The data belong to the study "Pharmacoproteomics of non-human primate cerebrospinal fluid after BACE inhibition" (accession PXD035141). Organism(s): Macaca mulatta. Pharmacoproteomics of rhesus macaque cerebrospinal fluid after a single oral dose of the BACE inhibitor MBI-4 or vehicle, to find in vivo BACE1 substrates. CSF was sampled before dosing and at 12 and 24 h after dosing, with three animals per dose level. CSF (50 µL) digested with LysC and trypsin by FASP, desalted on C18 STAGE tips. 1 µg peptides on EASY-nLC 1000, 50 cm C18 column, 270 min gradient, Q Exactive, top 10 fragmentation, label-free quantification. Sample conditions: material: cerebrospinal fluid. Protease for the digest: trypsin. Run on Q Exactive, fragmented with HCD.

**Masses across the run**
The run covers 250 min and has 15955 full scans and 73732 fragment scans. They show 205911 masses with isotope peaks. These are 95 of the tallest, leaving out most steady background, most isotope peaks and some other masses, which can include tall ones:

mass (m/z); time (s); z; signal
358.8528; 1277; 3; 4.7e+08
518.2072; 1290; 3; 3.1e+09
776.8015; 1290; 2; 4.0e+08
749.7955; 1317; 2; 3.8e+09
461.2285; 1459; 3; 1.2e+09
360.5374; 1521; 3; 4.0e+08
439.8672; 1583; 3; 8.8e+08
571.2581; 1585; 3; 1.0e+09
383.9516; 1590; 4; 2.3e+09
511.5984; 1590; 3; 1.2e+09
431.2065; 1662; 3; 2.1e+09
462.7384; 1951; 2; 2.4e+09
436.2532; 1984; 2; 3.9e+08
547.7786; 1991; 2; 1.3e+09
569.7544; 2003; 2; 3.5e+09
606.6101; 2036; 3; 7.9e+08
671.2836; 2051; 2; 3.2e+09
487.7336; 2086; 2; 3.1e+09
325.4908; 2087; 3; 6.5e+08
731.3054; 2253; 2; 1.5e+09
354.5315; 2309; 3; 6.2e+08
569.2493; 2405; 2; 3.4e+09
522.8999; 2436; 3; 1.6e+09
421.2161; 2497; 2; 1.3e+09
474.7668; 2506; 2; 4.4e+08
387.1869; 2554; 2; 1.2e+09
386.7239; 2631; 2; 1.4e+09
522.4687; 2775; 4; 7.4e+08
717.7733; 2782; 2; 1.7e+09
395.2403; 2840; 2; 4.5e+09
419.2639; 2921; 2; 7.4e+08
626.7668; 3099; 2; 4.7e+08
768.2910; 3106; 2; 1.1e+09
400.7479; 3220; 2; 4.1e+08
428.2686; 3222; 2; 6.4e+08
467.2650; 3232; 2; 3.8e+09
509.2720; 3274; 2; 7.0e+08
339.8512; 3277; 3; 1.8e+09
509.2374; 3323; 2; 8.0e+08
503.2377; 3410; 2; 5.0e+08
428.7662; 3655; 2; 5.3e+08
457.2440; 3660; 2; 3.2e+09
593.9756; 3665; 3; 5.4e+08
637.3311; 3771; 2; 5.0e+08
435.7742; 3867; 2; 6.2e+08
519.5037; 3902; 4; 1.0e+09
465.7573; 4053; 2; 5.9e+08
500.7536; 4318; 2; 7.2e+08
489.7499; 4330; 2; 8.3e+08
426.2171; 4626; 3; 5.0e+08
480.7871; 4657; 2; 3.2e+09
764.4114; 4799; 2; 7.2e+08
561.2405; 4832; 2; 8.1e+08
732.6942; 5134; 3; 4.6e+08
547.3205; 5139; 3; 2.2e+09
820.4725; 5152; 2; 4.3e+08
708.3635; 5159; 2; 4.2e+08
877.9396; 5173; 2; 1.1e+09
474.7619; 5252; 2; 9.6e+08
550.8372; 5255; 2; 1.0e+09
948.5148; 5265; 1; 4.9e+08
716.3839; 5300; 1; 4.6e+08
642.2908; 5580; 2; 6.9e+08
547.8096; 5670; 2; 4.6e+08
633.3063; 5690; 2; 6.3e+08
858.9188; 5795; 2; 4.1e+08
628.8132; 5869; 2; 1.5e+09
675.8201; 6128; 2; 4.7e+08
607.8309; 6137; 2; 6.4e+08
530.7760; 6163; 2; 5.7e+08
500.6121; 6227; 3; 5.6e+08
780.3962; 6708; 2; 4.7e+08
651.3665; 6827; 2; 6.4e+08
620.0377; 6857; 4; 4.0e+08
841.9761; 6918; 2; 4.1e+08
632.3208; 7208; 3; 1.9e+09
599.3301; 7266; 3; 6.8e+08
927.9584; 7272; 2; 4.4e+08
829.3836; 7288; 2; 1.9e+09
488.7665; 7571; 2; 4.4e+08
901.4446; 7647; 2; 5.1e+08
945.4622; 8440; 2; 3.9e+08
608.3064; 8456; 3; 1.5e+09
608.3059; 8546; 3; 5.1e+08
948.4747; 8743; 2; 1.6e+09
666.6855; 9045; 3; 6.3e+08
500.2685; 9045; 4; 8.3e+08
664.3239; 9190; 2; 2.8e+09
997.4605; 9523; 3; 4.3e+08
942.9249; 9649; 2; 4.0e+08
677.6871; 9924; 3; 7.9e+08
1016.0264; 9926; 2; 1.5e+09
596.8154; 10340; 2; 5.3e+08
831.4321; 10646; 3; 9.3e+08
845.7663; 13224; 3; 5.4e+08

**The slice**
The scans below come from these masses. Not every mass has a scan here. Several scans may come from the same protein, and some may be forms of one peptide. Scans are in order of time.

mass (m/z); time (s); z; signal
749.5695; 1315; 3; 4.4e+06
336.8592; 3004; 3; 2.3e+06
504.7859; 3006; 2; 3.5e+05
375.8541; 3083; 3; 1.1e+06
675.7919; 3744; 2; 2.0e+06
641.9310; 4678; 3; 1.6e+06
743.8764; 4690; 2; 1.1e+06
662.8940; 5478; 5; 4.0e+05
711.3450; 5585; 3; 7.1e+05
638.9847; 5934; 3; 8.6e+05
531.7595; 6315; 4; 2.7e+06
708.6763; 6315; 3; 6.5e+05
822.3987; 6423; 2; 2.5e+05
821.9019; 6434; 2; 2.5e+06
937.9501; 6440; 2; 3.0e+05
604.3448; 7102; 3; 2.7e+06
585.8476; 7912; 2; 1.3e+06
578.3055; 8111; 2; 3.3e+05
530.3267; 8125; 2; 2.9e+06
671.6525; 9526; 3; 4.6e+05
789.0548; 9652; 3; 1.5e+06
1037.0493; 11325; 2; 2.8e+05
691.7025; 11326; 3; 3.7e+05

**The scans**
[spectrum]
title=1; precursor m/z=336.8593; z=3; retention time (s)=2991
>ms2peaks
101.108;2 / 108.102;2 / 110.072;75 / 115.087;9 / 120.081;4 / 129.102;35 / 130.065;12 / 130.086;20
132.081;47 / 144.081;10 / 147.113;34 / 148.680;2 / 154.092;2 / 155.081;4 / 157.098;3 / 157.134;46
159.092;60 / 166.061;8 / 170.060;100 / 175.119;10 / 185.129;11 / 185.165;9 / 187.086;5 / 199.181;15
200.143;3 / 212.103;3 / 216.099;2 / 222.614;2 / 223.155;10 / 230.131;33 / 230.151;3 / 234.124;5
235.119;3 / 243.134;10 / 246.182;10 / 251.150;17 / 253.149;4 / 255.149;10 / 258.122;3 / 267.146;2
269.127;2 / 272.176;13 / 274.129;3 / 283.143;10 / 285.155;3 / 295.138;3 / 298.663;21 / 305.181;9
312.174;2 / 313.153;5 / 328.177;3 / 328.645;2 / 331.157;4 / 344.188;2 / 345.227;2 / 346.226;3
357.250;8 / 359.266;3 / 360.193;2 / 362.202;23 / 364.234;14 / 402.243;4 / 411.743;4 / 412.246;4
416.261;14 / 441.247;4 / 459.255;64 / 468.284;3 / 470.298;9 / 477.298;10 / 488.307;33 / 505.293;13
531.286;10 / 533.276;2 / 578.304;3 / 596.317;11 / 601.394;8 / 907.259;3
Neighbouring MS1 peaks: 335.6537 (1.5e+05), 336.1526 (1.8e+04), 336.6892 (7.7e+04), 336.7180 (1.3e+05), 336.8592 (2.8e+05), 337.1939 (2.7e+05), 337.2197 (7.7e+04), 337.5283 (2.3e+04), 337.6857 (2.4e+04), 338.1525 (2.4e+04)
Interpretation: WLLHPGGTK
Posterior probability: 0.99
Fragment matches:
K immonium 101.108
H immonium 110.072
y1-H2O 129.102
y1-NH3 130.086
y1 147.113
W immonium 159.092
internal-PGG 212.103
internal-GGT 216.099
y5++ 230.131
y2-H2O 230.151
a2 272.176
y6++ 298.663
y3 305.181
internal-PGGT 313.153
y4-H2O 344.188
y4 362.202
internal-LLH 364.234
y8++ 411.743
y5-H2O 441.247
y5 459.255
y6-H2O 578.304
y6 596.317

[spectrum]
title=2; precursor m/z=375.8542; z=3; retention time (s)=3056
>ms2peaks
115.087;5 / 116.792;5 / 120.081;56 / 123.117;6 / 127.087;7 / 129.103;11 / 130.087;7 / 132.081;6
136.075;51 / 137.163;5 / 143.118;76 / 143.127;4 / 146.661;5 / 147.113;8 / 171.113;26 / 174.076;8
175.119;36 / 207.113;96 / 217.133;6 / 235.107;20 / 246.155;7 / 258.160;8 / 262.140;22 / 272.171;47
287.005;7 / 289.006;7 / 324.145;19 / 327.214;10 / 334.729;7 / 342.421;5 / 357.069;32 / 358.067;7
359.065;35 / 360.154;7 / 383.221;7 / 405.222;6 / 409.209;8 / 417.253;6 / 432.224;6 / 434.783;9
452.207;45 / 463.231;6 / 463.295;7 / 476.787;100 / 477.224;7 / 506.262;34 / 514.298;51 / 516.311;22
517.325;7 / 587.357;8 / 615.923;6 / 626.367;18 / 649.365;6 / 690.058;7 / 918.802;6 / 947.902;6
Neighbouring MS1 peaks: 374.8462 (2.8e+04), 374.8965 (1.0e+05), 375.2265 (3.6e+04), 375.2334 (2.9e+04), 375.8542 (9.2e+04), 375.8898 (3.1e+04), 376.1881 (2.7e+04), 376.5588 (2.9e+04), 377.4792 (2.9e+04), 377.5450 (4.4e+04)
Interpretation: WHQPAPFDK
Posterior probability: 0.99
Fragment matches:
F immonium 120.081
y1-H2O 129.103
y1-NH3 130.087
y1 147.113
y2 262.140
b2 324.145
y3 409.209
b3 452.207
y4 506.262

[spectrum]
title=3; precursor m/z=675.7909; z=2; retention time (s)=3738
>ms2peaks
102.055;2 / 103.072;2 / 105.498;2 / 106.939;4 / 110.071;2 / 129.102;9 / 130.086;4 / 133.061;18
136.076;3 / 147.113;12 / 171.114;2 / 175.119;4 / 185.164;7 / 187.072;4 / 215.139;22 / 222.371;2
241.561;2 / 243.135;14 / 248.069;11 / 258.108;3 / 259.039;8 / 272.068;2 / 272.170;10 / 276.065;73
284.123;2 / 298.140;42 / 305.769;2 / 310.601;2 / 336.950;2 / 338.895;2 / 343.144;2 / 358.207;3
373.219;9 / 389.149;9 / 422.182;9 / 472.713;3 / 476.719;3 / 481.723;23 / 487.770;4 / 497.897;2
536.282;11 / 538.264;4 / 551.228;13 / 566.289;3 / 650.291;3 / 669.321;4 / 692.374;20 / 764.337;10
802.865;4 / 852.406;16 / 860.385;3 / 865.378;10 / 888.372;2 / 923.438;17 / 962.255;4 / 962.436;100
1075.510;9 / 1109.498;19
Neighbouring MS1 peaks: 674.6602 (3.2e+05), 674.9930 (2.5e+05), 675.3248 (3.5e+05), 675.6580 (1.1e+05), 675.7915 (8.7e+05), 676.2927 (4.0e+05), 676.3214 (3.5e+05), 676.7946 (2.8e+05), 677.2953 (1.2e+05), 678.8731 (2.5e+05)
Interpretation: DC(cam)LPTNVEC(cam)SR
Posterior probability: 0.99
Fragment matches:
E immonium 102.055
y1 175.119
a2 248.069
b2 276.065
b3 389.149
y3 422.182
y8-H2O++ 472.713
y8++ 481.723
y9++ 538.264
y4 551.228
y5 650.291
y6 764.337
y7 865.378
y8 962.436
Apparently also in the isolation window: LEGEAC(cam)GVYTPR (2+, m/z 676.32): b2 243.135, y2 272.170, y3 373.219, y4 536.282, y6 692.374, y7 852.406, y8 923.438, y10 1109.498

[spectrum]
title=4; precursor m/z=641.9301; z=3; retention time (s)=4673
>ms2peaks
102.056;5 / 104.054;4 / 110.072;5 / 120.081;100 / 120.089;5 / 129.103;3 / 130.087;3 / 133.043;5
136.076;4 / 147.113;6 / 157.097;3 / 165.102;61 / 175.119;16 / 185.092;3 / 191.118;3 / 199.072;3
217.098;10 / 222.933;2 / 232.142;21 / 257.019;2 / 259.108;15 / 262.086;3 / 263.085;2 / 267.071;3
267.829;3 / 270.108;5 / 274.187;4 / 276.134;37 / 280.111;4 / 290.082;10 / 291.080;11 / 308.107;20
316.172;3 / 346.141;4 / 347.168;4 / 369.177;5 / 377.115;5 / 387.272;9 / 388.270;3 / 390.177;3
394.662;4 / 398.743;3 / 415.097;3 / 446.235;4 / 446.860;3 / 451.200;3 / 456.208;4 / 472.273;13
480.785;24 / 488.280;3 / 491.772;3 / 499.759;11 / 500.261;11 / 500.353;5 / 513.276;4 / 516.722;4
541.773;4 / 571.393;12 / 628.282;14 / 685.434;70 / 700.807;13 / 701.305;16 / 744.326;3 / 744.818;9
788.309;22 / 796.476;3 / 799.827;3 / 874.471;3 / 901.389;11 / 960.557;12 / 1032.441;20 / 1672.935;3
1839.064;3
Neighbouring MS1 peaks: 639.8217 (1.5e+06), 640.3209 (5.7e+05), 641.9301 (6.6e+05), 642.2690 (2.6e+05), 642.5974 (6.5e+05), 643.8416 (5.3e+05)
Interpretation: FC(cam)ESPDGVMLC(cam)GSHDGR
Posterior probability: 0.99
Fragment matches:
E immonium 102.056
M immonium 104.054
H immonium 110.072
F immonium 120.081
C(cam) immonium 133.043
y1 175.119
y2 232.142
internal-PDG 270.108
a2 280.111
b2 308.107
y3 347.168
internal-PDGV 369.177
internal-C(cam)ES 377.115
y7++ 394.662
y8++ 451.200
y9++ 516.722
y6 628.282
y13++ 700.807
y13++ isotope 701.305
y14++ 744.326
y7 788.309
y15-H2O++ 799.827
y8 901.389
y9 1032.441

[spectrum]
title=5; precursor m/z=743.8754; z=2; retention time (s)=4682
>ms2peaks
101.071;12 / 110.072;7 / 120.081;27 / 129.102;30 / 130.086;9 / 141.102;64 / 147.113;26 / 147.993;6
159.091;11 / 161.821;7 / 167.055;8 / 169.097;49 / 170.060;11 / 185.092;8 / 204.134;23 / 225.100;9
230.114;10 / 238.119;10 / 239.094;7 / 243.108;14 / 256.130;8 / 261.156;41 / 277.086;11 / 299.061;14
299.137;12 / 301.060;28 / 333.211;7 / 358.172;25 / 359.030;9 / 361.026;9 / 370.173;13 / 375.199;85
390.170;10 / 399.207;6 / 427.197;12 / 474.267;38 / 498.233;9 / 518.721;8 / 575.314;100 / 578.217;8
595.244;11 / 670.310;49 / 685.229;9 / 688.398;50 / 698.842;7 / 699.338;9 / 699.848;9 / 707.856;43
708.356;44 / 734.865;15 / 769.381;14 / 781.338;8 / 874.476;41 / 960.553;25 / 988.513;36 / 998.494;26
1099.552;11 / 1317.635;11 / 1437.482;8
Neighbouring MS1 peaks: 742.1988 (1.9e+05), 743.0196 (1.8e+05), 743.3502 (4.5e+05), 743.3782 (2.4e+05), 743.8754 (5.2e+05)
Interpretation: APSNQNWLTVNGGK as its M+1 isotope
Posterior probability: 0.99
Fragment matches:
Q immonium 101.071
y1-H2O 129.102
y1-NH3 130.086
a2 141.102
y1 147.113
W immonium 159.091
b2 169.097
internal-PS 185.092
y2 204.134
b3-H2O 238.119
internal-NQ 243.108
b3 256.130
y3 261.156
internal-PSN 299.137
y4-NH3 358.172
b4 370.173
y4 375.199
y5 474.267
b5 498.233
y6 575.314
b6-NH3 595.244
y7 688.398
y13-NH3++ 699.338
y13++ 707.856
y13++ isotope 708.356
parent-NH3++ 734.865
y8 874.476
y9 988.513
y10-NH3 1099.552

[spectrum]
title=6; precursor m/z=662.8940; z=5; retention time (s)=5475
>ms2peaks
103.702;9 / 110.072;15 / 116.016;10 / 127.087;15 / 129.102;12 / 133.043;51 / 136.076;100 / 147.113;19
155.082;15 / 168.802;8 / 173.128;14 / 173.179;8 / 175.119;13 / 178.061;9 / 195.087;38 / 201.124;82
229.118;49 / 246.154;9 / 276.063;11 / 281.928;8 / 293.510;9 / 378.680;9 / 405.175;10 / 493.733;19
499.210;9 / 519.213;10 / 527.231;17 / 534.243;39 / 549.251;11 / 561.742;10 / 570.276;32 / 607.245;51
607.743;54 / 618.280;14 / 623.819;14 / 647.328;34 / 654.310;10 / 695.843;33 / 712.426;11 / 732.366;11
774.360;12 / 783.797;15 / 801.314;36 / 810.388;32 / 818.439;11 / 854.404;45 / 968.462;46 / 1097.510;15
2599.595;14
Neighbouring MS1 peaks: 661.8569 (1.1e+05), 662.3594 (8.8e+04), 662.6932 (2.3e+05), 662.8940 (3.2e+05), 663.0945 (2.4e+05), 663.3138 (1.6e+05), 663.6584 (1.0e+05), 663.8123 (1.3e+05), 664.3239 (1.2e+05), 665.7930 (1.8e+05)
Interpretation: GHGDC(cam)LREQC(cam)IC(cam)DPGYSGPNC(cam)YLTHTLK as its M+2 isotope
Posterior probability: 0.90
Fragment matches:
H immonium 110.072
y1-H2O 129.102
C(cam) immonium 133.043
Y immonium 136.076
y1 147.113
b2 195.087
internal-PGYS 405.175
b9++ 527.231
b10++ 607.245
b10++ isotope 607.743
y10++ 623.819
y12++ 695.843
y6 712.426
b13++ 801.314
y15++ 854.404

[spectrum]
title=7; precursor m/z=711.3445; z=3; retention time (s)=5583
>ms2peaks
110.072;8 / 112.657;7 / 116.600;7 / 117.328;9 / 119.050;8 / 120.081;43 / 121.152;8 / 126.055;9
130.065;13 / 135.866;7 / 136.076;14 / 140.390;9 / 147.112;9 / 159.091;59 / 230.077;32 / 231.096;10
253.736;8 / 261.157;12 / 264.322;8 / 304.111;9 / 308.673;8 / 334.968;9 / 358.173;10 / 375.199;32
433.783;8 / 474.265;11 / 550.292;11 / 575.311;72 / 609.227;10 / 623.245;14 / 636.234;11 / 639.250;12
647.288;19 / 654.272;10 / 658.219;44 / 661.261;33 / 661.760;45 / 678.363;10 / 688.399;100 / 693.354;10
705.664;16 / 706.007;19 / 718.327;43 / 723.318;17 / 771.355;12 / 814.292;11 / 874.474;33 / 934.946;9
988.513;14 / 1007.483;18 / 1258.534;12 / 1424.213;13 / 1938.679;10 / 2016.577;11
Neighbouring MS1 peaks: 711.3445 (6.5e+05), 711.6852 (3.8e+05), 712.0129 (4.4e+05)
Interpretation: DNFNRAPSNQNWLTVNGGK
Posterior probability: 0.99
Fragment matches:
F immonium 120.081
y1 147.112
W immonium 159.091
b2 230.077
y3 261.157
y4-NH3 358.173
y4 375.199
y5 474.265
y6 575.311
b5 647.288
y7 688.399
parent-NH3+++ 705.664
b6 718.327
y8 874.474
y9 988.513
b11 1258.534

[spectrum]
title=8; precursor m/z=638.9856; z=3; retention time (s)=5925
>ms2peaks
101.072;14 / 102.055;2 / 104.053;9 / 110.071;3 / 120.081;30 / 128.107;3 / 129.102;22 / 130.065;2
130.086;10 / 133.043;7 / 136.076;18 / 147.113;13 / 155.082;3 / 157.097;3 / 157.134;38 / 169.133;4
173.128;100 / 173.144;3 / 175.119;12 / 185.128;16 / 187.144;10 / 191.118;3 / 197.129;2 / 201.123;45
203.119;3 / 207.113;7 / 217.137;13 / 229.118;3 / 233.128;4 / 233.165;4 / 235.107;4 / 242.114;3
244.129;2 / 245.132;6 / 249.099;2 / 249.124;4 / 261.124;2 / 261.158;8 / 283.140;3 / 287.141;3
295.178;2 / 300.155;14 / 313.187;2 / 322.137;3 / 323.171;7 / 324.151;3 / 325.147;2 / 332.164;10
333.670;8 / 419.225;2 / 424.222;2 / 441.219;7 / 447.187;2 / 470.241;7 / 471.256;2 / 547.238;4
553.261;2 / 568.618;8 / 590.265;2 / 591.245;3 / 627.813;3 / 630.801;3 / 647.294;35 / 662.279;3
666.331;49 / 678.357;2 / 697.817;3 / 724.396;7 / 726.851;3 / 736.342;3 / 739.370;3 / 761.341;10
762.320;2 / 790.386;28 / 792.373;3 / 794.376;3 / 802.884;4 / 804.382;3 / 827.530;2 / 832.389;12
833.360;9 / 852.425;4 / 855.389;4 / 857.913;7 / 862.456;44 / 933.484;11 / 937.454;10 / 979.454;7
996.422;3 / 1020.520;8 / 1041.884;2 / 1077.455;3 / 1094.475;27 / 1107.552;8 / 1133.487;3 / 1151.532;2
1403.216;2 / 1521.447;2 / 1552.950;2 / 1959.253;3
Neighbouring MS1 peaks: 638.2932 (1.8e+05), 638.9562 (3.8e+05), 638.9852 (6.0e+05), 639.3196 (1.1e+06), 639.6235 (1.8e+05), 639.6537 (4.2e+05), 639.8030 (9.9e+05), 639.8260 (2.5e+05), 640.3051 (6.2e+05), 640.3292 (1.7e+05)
Interpretation: TVMLDTFSSAPVPQHER
Posterior probability: 0.99
Fragment matches:
Q immonium 101.072
E immonium 102.055
M immonium 104.053
H immonium 110.071
F immonium 120.081
internal-PV-CO 169.133
a2 173.128
y1 175.119
internal-PV 197.129
b2 201.123
internal-FS-CO 207.113
internal-ML-CO 217.137
internal-LD 229.118
internal-FS 235.107
internal-ML 245.132
internal-TF 249.124
internal-FSS 322.137
b3 332.164
y5++ 333.670
y3 441.219
y11++ 627.813
y5 666.331
y13-H2O++ 726.851
b7-H2O 790.386
y15++ 857.913
y7 862.456
y8 933.484
y9 1020.520
y10 1107.552

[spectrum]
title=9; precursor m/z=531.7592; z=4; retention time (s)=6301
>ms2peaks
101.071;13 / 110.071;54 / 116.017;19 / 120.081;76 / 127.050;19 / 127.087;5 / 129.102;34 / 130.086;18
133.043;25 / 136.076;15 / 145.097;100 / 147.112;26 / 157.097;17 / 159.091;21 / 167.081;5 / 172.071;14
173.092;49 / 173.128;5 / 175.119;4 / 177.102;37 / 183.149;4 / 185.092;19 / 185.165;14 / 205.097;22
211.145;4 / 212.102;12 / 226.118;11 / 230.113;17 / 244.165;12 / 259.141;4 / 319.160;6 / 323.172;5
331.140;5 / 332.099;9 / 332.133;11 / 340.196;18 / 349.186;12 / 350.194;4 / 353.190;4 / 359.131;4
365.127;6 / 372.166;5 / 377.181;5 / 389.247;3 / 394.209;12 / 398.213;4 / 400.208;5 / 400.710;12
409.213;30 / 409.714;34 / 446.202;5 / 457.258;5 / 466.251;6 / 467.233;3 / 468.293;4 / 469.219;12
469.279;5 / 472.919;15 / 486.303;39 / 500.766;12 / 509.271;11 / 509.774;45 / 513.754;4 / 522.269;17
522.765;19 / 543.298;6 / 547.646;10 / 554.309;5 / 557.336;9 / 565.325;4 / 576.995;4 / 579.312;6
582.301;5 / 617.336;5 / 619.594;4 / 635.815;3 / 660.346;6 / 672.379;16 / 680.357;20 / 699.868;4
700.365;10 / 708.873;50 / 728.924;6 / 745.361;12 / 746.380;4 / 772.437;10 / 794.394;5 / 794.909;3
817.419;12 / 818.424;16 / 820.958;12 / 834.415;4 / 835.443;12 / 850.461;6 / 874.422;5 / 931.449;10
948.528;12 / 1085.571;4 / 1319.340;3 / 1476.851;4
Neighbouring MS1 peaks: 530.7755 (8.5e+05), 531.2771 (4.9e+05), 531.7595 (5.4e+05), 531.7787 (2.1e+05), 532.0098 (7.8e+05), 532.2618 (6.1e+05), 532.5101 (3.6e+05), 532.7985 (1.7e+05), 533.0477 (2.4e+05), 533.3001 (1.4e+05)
Interpretation: TAGFC(cam)GNPSFHLYWPNKK
Posterior probability: 0.99
Fragment matches:
H immonium 110.071
F immonium 120.081
y1-H2O 129.102
y1-NH3 130.086
C(cam) immonium 133.043
Y immonium 136.076
a2 145.097
y1 147.112
internal-PS-CO 157.097
W immonium 159.091
internal-PS-H2O 167.081
internal-GN 172.071
b2 173.092
internal-GF-CO 177.102
internal-PS 185.092
internal-GF 205.097
b3-H2O 212.102
b3 230.113
internal-C(cam)GN 332.099
internal-PNK 340.196
a4 349.186
internal-GFC(cam) 365.127
internal-SFH 372.166
b4 377.181
y3 389.247
y6-NH3++ 409.714
internal-NPSF 446.202
y7-NH3++ 466.251
y4-H2O 468.293
internal-PSFH 469.219
y4-NH3 469.279
y11+++ 472.919
y4 486.303
y8++ 543.298
internal-PSFHL 582.301
y10++ 660.346
y5 672.379
y11-H2O++ 699.868
y11-NH3++ 700.365
y11++ 708.873
internal-PSFHLY 745.361
y13++ 794.394
y6-NH3 818.424
y6 835.443
y14++ 874.422
y7 948.528

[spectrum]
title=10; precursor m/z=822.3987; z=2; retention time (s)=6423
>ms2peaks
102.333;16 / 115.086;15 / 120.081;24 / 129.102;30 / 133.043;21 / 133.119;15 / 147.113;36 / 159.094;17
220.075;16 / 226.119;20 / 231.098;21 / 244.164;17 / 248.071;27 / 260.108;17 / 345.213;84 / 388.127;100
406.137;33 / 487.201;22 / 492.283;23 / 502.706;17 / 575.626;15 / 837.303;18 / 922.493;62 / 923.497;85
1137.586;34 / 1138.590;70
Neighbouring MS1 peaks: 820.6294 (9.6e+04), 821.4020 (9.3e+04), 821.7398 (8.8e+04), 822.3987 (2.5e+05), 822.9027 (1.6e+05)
Interpretation: C(cam)SGTVSQPSVFFPTK as its M+2 isotope
Posterior probability: 0.60
Competing matches: C(cam)SGTVSQ(deam)PSVFFPTK as its M+1 isotope (0.30)
Either deamidation, or the instrument picked a heavier isotope.
Fragment matches, taking the likeliest candidate:
F immonium 120.081
y1-H2O 129.102
a1 133.043
y1 147.113
a2 220.075
internal-QP 226.119
b2 248.071
y3 345.213
b4-H2O 388.127
b4 406.137
b5-H2O 487.201
y4 492.283
y8 922.493
y8 isotope 923.497
y10 1137.586
y10 isotope 1138.590

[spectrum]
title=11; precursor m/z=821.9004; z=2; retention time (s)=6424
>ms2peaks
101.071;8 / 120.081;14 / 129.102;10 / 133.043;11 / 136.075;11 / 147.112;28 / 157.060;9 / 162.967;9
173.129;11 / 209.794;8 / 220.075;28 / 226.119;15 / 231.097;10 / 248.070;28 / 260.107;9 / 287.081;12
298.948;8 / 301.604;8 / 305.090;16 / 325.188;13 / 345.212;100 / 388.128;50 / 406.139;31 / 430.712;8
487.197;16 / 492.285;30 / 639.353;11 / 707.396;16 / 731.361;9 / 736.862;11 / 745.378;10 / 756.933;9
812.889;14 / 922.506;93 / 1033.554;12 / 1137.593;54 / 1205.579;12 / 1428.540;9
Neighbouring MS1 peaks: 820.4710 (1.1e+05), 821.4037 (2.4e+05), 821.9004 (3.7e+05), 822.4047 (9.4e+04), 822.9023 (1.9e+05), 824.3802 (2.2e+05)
Interpretation: C(cam)SGTVSQPSVFFPTK as its M+1 isotope
Posterior probability: 0.99
Fragment matches:
Q immonium 101.071
F immonium 120.081
y1-H2O 129.102
a1 133.043
y1 147.112
a2 220.075
internal-QP 226.119
b2 248.070
b3-H2O 287.081
b3 305.090
y3 345.212
b4-H2O 388.128
b4 406.139
b5-H2O 487.197
y4 492.285
y5 639.353
parent-NH3++ 812.889
y8 922.506
y9-NH3 1033.554
y10 1137.593

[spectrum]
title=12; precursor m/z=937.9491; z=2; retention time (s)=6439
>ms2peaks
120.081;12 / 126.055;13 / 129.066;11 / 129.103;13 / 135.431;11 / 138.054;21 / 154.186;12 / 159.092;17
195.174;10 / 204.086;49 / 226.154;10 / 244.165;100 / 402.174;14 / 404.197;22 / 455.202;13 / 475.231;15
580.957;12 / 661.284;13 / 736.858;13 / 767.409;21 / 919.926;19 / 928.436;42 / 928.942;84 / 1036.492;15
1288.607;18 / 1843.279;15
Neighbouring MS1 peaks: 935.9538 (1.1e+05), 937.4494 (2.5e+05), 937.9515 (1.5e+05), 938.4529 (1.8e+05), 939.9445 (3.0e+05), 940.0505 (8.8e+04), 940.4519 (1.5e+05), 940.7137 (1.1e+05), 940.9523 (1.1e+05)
Interpretation: QSWAIDHVYIGEAC(cam)PK as its M+1 isotope
Posterior probability: 0.90
Fragment matches:
y1-H2O 129.103
W immonium 159.092
y2-H2O 226.154
y2 244.165
b3 402.174
y3 404.197
b4-H2O 455.202
y4 475.231
y6 661.284
y13++ 736.858
parent-H2O++ 928.436
parent-NH3++ 928.942
y9 1036.492
y11 1288.607

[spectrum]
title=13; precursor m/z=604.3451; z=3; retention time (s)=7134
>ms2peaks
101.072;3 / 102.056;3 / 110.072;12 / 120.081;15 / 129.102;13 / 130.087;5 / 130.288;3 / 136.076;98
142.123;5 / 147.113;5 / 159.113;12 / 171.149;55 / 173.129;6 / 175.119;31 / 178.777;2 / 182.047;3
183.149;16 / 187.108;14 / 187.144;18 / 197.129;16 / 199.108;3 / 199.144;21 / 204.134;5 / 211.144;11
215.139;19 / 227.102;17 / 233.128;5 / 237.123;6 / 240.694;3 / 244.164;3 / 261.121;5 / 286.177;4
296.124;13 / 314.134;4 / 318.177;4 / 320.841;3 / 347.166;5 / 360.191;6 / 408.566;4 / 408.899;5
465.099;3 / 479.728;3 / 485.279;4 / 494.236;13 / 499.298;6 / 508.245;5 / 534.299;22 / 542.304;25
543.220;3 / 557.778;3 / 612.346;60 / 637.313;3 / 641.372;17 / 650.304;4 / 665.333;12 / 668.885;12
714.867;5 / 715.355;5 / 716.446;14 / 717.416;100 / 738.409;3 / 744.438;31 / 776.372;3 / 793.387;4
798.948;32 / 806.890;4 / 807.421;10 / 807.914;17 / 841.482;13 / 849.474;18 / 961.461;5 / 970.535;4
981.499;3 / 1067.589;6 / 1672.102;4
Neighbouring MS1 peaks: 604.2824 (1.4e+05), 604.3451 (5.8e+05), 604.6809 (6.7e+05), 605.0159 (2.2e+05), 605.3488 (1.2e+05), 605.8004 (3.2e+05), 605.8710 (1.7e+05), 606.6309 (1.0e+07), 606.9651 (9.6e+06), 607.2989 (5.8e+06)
Interpretation: not identified

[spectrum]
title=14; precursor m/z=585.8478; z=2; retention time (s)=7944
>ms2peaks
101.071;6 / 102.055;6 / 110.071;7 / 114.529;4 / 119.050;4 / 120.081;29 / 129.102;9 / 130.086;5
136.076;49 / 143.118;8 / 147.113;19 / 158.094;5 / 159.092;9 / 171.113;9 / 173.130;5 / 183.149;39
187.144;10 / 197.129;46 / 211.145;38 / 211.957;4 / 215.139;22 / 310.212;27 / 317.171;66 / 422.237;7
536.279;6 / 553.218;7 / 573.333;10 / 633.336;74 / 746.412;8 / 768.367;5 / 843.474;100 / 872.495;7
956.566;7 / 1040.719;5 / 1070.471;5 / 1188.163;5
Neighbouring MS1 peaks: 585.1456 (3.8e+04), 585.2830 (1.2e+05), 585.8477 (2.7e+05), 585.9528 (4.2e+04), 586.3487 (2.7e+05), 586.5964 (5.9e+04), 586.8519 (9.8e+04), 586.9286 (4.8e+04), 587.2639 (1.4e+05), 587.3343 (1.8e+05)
Interpretation: ITLPLPPYTR
Posterior probability: 0.99
Fragment matches:
Y immonium 136.076
y1-NH3 158.094
internal-LP-CO 183.149
a2 187.144
b2-H2O 197.129
internal-LP 211.145
b2 215.139
b3-H2O 310.212
y5++ 317.171
y7++ 422.237
y4 536.279
y5 633.336
y6 746.412
y7 843.474
y8 956.566

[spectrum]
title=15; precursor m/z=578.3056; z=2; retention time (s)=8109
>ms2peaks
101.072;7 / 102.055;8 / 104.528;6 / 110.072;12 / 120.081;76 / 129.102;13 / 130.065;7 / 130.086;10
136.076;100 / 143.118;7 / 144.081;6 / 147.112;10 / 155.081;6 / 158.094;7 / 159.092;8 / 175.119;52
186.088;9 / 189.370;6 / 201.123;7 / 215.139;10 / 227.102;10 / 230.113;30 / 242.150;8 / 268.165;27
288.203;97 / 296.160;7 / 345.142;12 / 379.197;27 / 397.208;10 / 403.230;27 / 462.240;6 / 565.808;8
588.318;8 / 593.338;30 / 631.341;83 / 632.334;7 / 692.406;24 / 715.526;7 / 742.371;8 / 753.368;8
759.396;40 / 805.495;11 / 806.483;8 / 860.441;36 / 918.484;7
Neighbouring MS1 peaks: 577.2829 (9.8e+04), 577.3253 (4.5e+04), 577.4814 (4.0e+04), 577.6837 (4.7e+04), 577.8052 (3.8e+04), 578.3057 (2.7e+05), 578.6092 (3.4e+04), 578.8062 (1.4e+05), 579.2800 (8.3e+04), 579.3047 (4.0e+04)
Interpretation: (pyro)-QAITQDLDLR
Posterior probability: 0.99
Fragment matches:
Q immonium 101.072
a2 155.081
y1-NH3 158.094
y1 175.119
internal-IT 215.139
internal-TQ 230.113
a3 268.165
y2 288.203
b3 296.160
internal-TQD 345.142
b4-H2O 379.197
b4 397.208
y3 403.230
y5 631.341
y6-NH3 742.371
y6 759.396
y7 860.441

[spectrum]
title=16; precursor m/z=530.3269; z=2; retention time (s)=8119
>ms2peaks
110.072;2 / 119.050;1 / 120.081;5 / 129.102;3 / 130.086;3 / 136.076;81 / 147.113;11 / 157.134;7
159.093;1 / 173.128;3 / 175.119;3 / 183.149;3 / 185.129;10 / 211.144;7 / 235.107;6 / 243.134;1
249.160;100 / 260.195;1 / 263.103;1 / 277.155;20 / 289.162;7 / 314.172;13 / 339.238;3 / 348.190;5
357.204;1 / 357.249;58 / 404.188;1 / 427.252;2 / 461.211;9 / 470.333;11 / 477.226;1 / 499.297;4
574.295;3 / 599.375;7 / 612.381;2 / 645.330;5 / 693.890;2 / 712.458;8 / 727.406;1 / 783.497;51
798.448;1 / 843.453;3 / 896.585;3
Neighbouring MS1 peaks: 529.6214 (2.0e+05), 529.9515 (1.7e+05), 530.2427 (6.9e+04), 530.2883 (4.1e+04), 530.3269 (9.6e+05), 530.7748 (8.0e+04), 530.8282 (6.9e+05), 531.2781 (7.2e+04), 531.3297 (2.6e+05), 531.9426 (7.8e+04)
Interpretation: YIALEIPLK
Posterior probability: 0.99
Fragment matches:
y1-H2O 129.102
y1-NH3 130.086
Y immonium 136.076
y1 147.113
internal-IA-CO 157.134
internal-IP-CO 183.149
internal-IA 185.129
internal-IP 211.144
internal-LE 243.134
a2 249.160
y2 260.195
b2 277.155
internal-ALE 314.172
y3-H2O 339.238
b3 348.190
y3 357.249
internal-IALE 427.252
y4 470.333
y5 599.375
y6 712.458
y7 783.497
y8 896.585

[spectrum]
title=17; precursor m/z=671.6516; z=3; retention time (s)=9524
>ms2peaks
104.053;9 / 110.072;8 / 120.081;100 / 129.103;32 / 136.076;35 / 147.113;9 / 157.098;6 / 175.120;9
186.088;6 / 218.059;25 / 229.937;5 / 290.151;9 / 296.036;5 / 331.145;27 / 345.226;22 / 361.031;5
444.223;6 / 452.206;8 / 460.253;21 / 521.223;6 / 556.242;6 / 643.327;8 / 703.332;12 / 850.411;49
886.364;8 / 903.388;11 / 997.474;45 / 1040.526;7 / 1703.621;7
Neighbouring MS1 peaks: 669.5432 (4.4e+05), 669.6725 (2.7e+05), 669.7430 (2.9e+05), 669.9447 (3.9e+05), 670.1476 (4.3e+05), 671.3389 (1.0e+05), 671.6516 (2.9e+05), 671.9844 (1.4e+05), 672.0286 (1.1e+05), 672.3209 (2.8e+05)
Interpretation: C(cam)GILSSGNNLFFNEDGLR
Posterior probability: 0.90
Fragment matches:
F immonium 120.081
y1 175.120
b2 218.059
b3 331.145
y3 345.226
b4 444.223
y4 460.253
y6 703.332
y7 850.411
b9-NH3 886.364
b9 903.388
y8 997.474

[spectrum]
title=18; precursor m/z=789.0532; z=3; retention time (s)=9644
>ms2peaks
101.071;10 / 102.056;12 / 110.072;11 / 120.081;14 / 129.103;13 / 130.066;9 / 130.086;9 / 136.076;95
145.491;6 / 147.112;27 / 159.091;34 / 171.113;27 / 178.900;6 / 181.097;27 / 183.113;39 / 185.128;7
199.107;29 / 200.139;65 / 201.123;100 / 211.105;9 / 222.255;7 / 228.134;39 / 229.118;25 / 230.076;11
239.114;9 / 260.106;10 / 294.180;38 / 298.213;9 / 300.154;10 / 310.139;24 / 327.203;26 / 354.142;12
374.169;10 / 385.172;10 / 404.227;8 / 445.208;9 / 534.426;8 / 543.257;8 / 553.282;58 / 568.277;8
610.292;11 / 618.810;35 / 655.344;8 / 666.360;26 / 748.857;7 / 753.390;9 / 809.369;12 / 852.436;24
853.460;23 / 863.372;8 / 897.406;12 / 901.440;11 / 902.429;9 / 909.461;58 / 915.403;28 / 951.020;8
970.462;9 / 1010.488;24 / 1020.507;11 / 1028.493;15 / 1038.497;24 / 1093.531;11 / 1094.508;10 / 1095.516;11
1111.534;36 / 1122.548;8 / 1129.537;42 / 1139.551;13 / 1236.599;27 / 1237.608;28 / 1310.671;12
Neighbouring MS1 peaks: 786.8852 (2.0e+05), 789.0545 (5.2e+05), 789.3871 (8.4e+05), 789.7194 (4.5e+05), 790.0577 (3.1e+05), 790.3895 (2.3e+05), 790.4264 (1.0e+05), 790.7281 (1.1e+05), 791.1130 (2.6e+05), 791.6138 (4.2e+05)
Interpretation: EVYAVTHDLTPTEGWIMQFK
Posterior probability: 0.99
Fragment matches:
Q immonium 101.071
a1 102.056
H immonium 110.072
F immonium 120.081
y1-H2O 129.103
y1-NH3 130.086
Y immonium 136.076
y1 147.112
W immonium 159.091
internal-AV 171.113
internal-TP-H2O 181.097
internal-TP 199.107
a2 201.123
b2-H2O 211.105
b2 229.118
internal-TH 239.114
internal-MQ 260.106
y2 294.180
internal-TPT 300.154
b3-H2O 374.169
internal-PTEG 385.172
y3-H2O 404.227
b4-H2O 445.208
y4 553.282
y10-NH3++ 610.292
y10++ 618.810
y5 666.360
y6 852.436
b8-H2O 897.406
y15++ 902.429
y7 909.461
b8 915.403
b9-H2O 1010.488
y8-H2O 1020.507
b9 1028.493
y8 1038.497
b10-H2O 1111.534
y9-NH3 1122.548
b10 1129.537
y9 1139.551
y10 1236.599
y10 isotope 1237.608

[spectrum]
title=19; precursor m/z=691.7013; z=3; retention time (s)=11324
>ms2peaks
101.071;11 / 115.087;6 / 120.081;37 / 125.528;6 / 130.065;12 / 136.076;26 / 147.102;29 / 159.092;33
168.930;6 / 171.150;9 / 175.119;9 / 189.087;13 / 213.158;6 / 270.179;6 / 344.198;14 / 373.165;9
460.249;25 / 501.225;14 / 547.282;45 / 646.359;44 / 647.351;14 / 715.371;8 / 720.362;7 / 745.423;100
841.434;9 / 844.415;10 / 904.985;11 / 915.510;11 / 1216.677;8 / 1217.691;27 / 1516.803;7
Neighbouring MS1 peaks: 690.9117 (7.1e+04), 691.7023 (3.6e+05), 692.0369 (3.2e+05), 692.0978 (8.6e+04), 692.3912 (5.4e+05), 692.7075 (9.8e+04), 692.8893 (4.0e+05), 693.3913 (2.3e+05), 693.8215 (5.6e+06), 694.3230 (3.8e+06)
Interpretation: WWQPFVISNGIVVSGVER
Posterior probability: 0.99
Fragment matches:
Q immonium 101.071
F immonium 120.081
W immonium 159.092
y1 175.119
internal-VI 213.158
internal-GIV 270.179
internal-PFV 344.198
b2 373.165
y4 460.249
b3 501.225
y5 547.282
y6 646.359
y7 745.423
b6 844.415

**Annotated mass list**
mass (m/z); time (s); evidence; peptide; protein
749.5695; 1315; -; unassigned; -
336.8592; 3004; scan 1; WLLHPGGTK; RELN
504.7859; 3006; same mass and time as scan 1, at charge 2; WLLHPGGTK; RELN
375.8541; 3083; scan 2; WHQPAPFDK; RELN
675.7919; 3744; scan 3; DC(cam)LPTNVEC(cam)SR; RELN
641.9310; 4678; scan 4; FC(cam)ESPDGVMLC(cam)GSHDGR; RELN
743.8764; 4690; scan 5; APSNQNWLTVNGGK as its M+1 isotope; RELN
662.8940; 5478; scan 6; GHGDC(cam)LREQC(cam)IC(cam)DPGYSGPNC(cam)YLTHTLK as its M+2 isotope; RELN
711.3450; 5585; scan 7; DNFNRAPSNQNWLTVNGGK; RELN
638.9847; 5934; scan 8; TVMLDTFSSAPVPQHER; RELN
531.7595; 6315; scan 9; TAGFC(cam)GNPSFHLYWPNKK; RELN
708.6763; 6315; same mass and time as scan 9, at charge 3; TAGFC(cam)GNPSFHLYWPNKK; RELN
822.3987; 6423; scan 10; C(cam)SGTVSQPSVFFPTK as its M+2 isotope (uncertain); RELN
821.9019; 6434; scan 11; C(cam)SGTVSQPSVFFPTK as its M+1 isotope; RELN
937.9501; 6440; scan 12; QSWAIDHVYIGEAC(cam)PK as its M+1 isotope; RELN
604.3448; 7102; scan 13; unassigned; -
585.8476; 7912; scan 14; ITLPLPPYTR; RELN
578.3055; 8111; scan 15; (pyro)-QAITQDLDLR; RELN
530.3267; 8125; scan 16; YIALEIPLK; RELN
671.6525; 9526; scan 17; C(cam)GILSSGNNLFFNEDGLR; RELN
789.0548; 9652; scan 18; EVYAVTHDLTPTEGWIMQFK; RELN
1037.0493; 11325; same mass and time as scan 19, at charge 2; WWQPFVISNGIVVSGVER; RELN
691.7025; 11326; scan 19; WWQPFVISNGIVVSGVER; RELN

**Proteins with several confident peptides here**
- Scans 1, 2, 3, 4, 5, 6, 7, 8, 9, 10, 11, 12, 14, 15, 16, 17, 18 and 19: 17 peptides of Reelin (RELN, A0A1D5RDB7). These scans cover residues 2194-2211, 2275-2283, 2335-2343, 2413-2423, 2441-2450, 2458-2466, 2520-2538, 2668-2684, 2722-2758, 2800-2814, 2862-2889, 2936-2945, 3021-3038, 3082-3099 and 3218-3233 of its 3460 residues.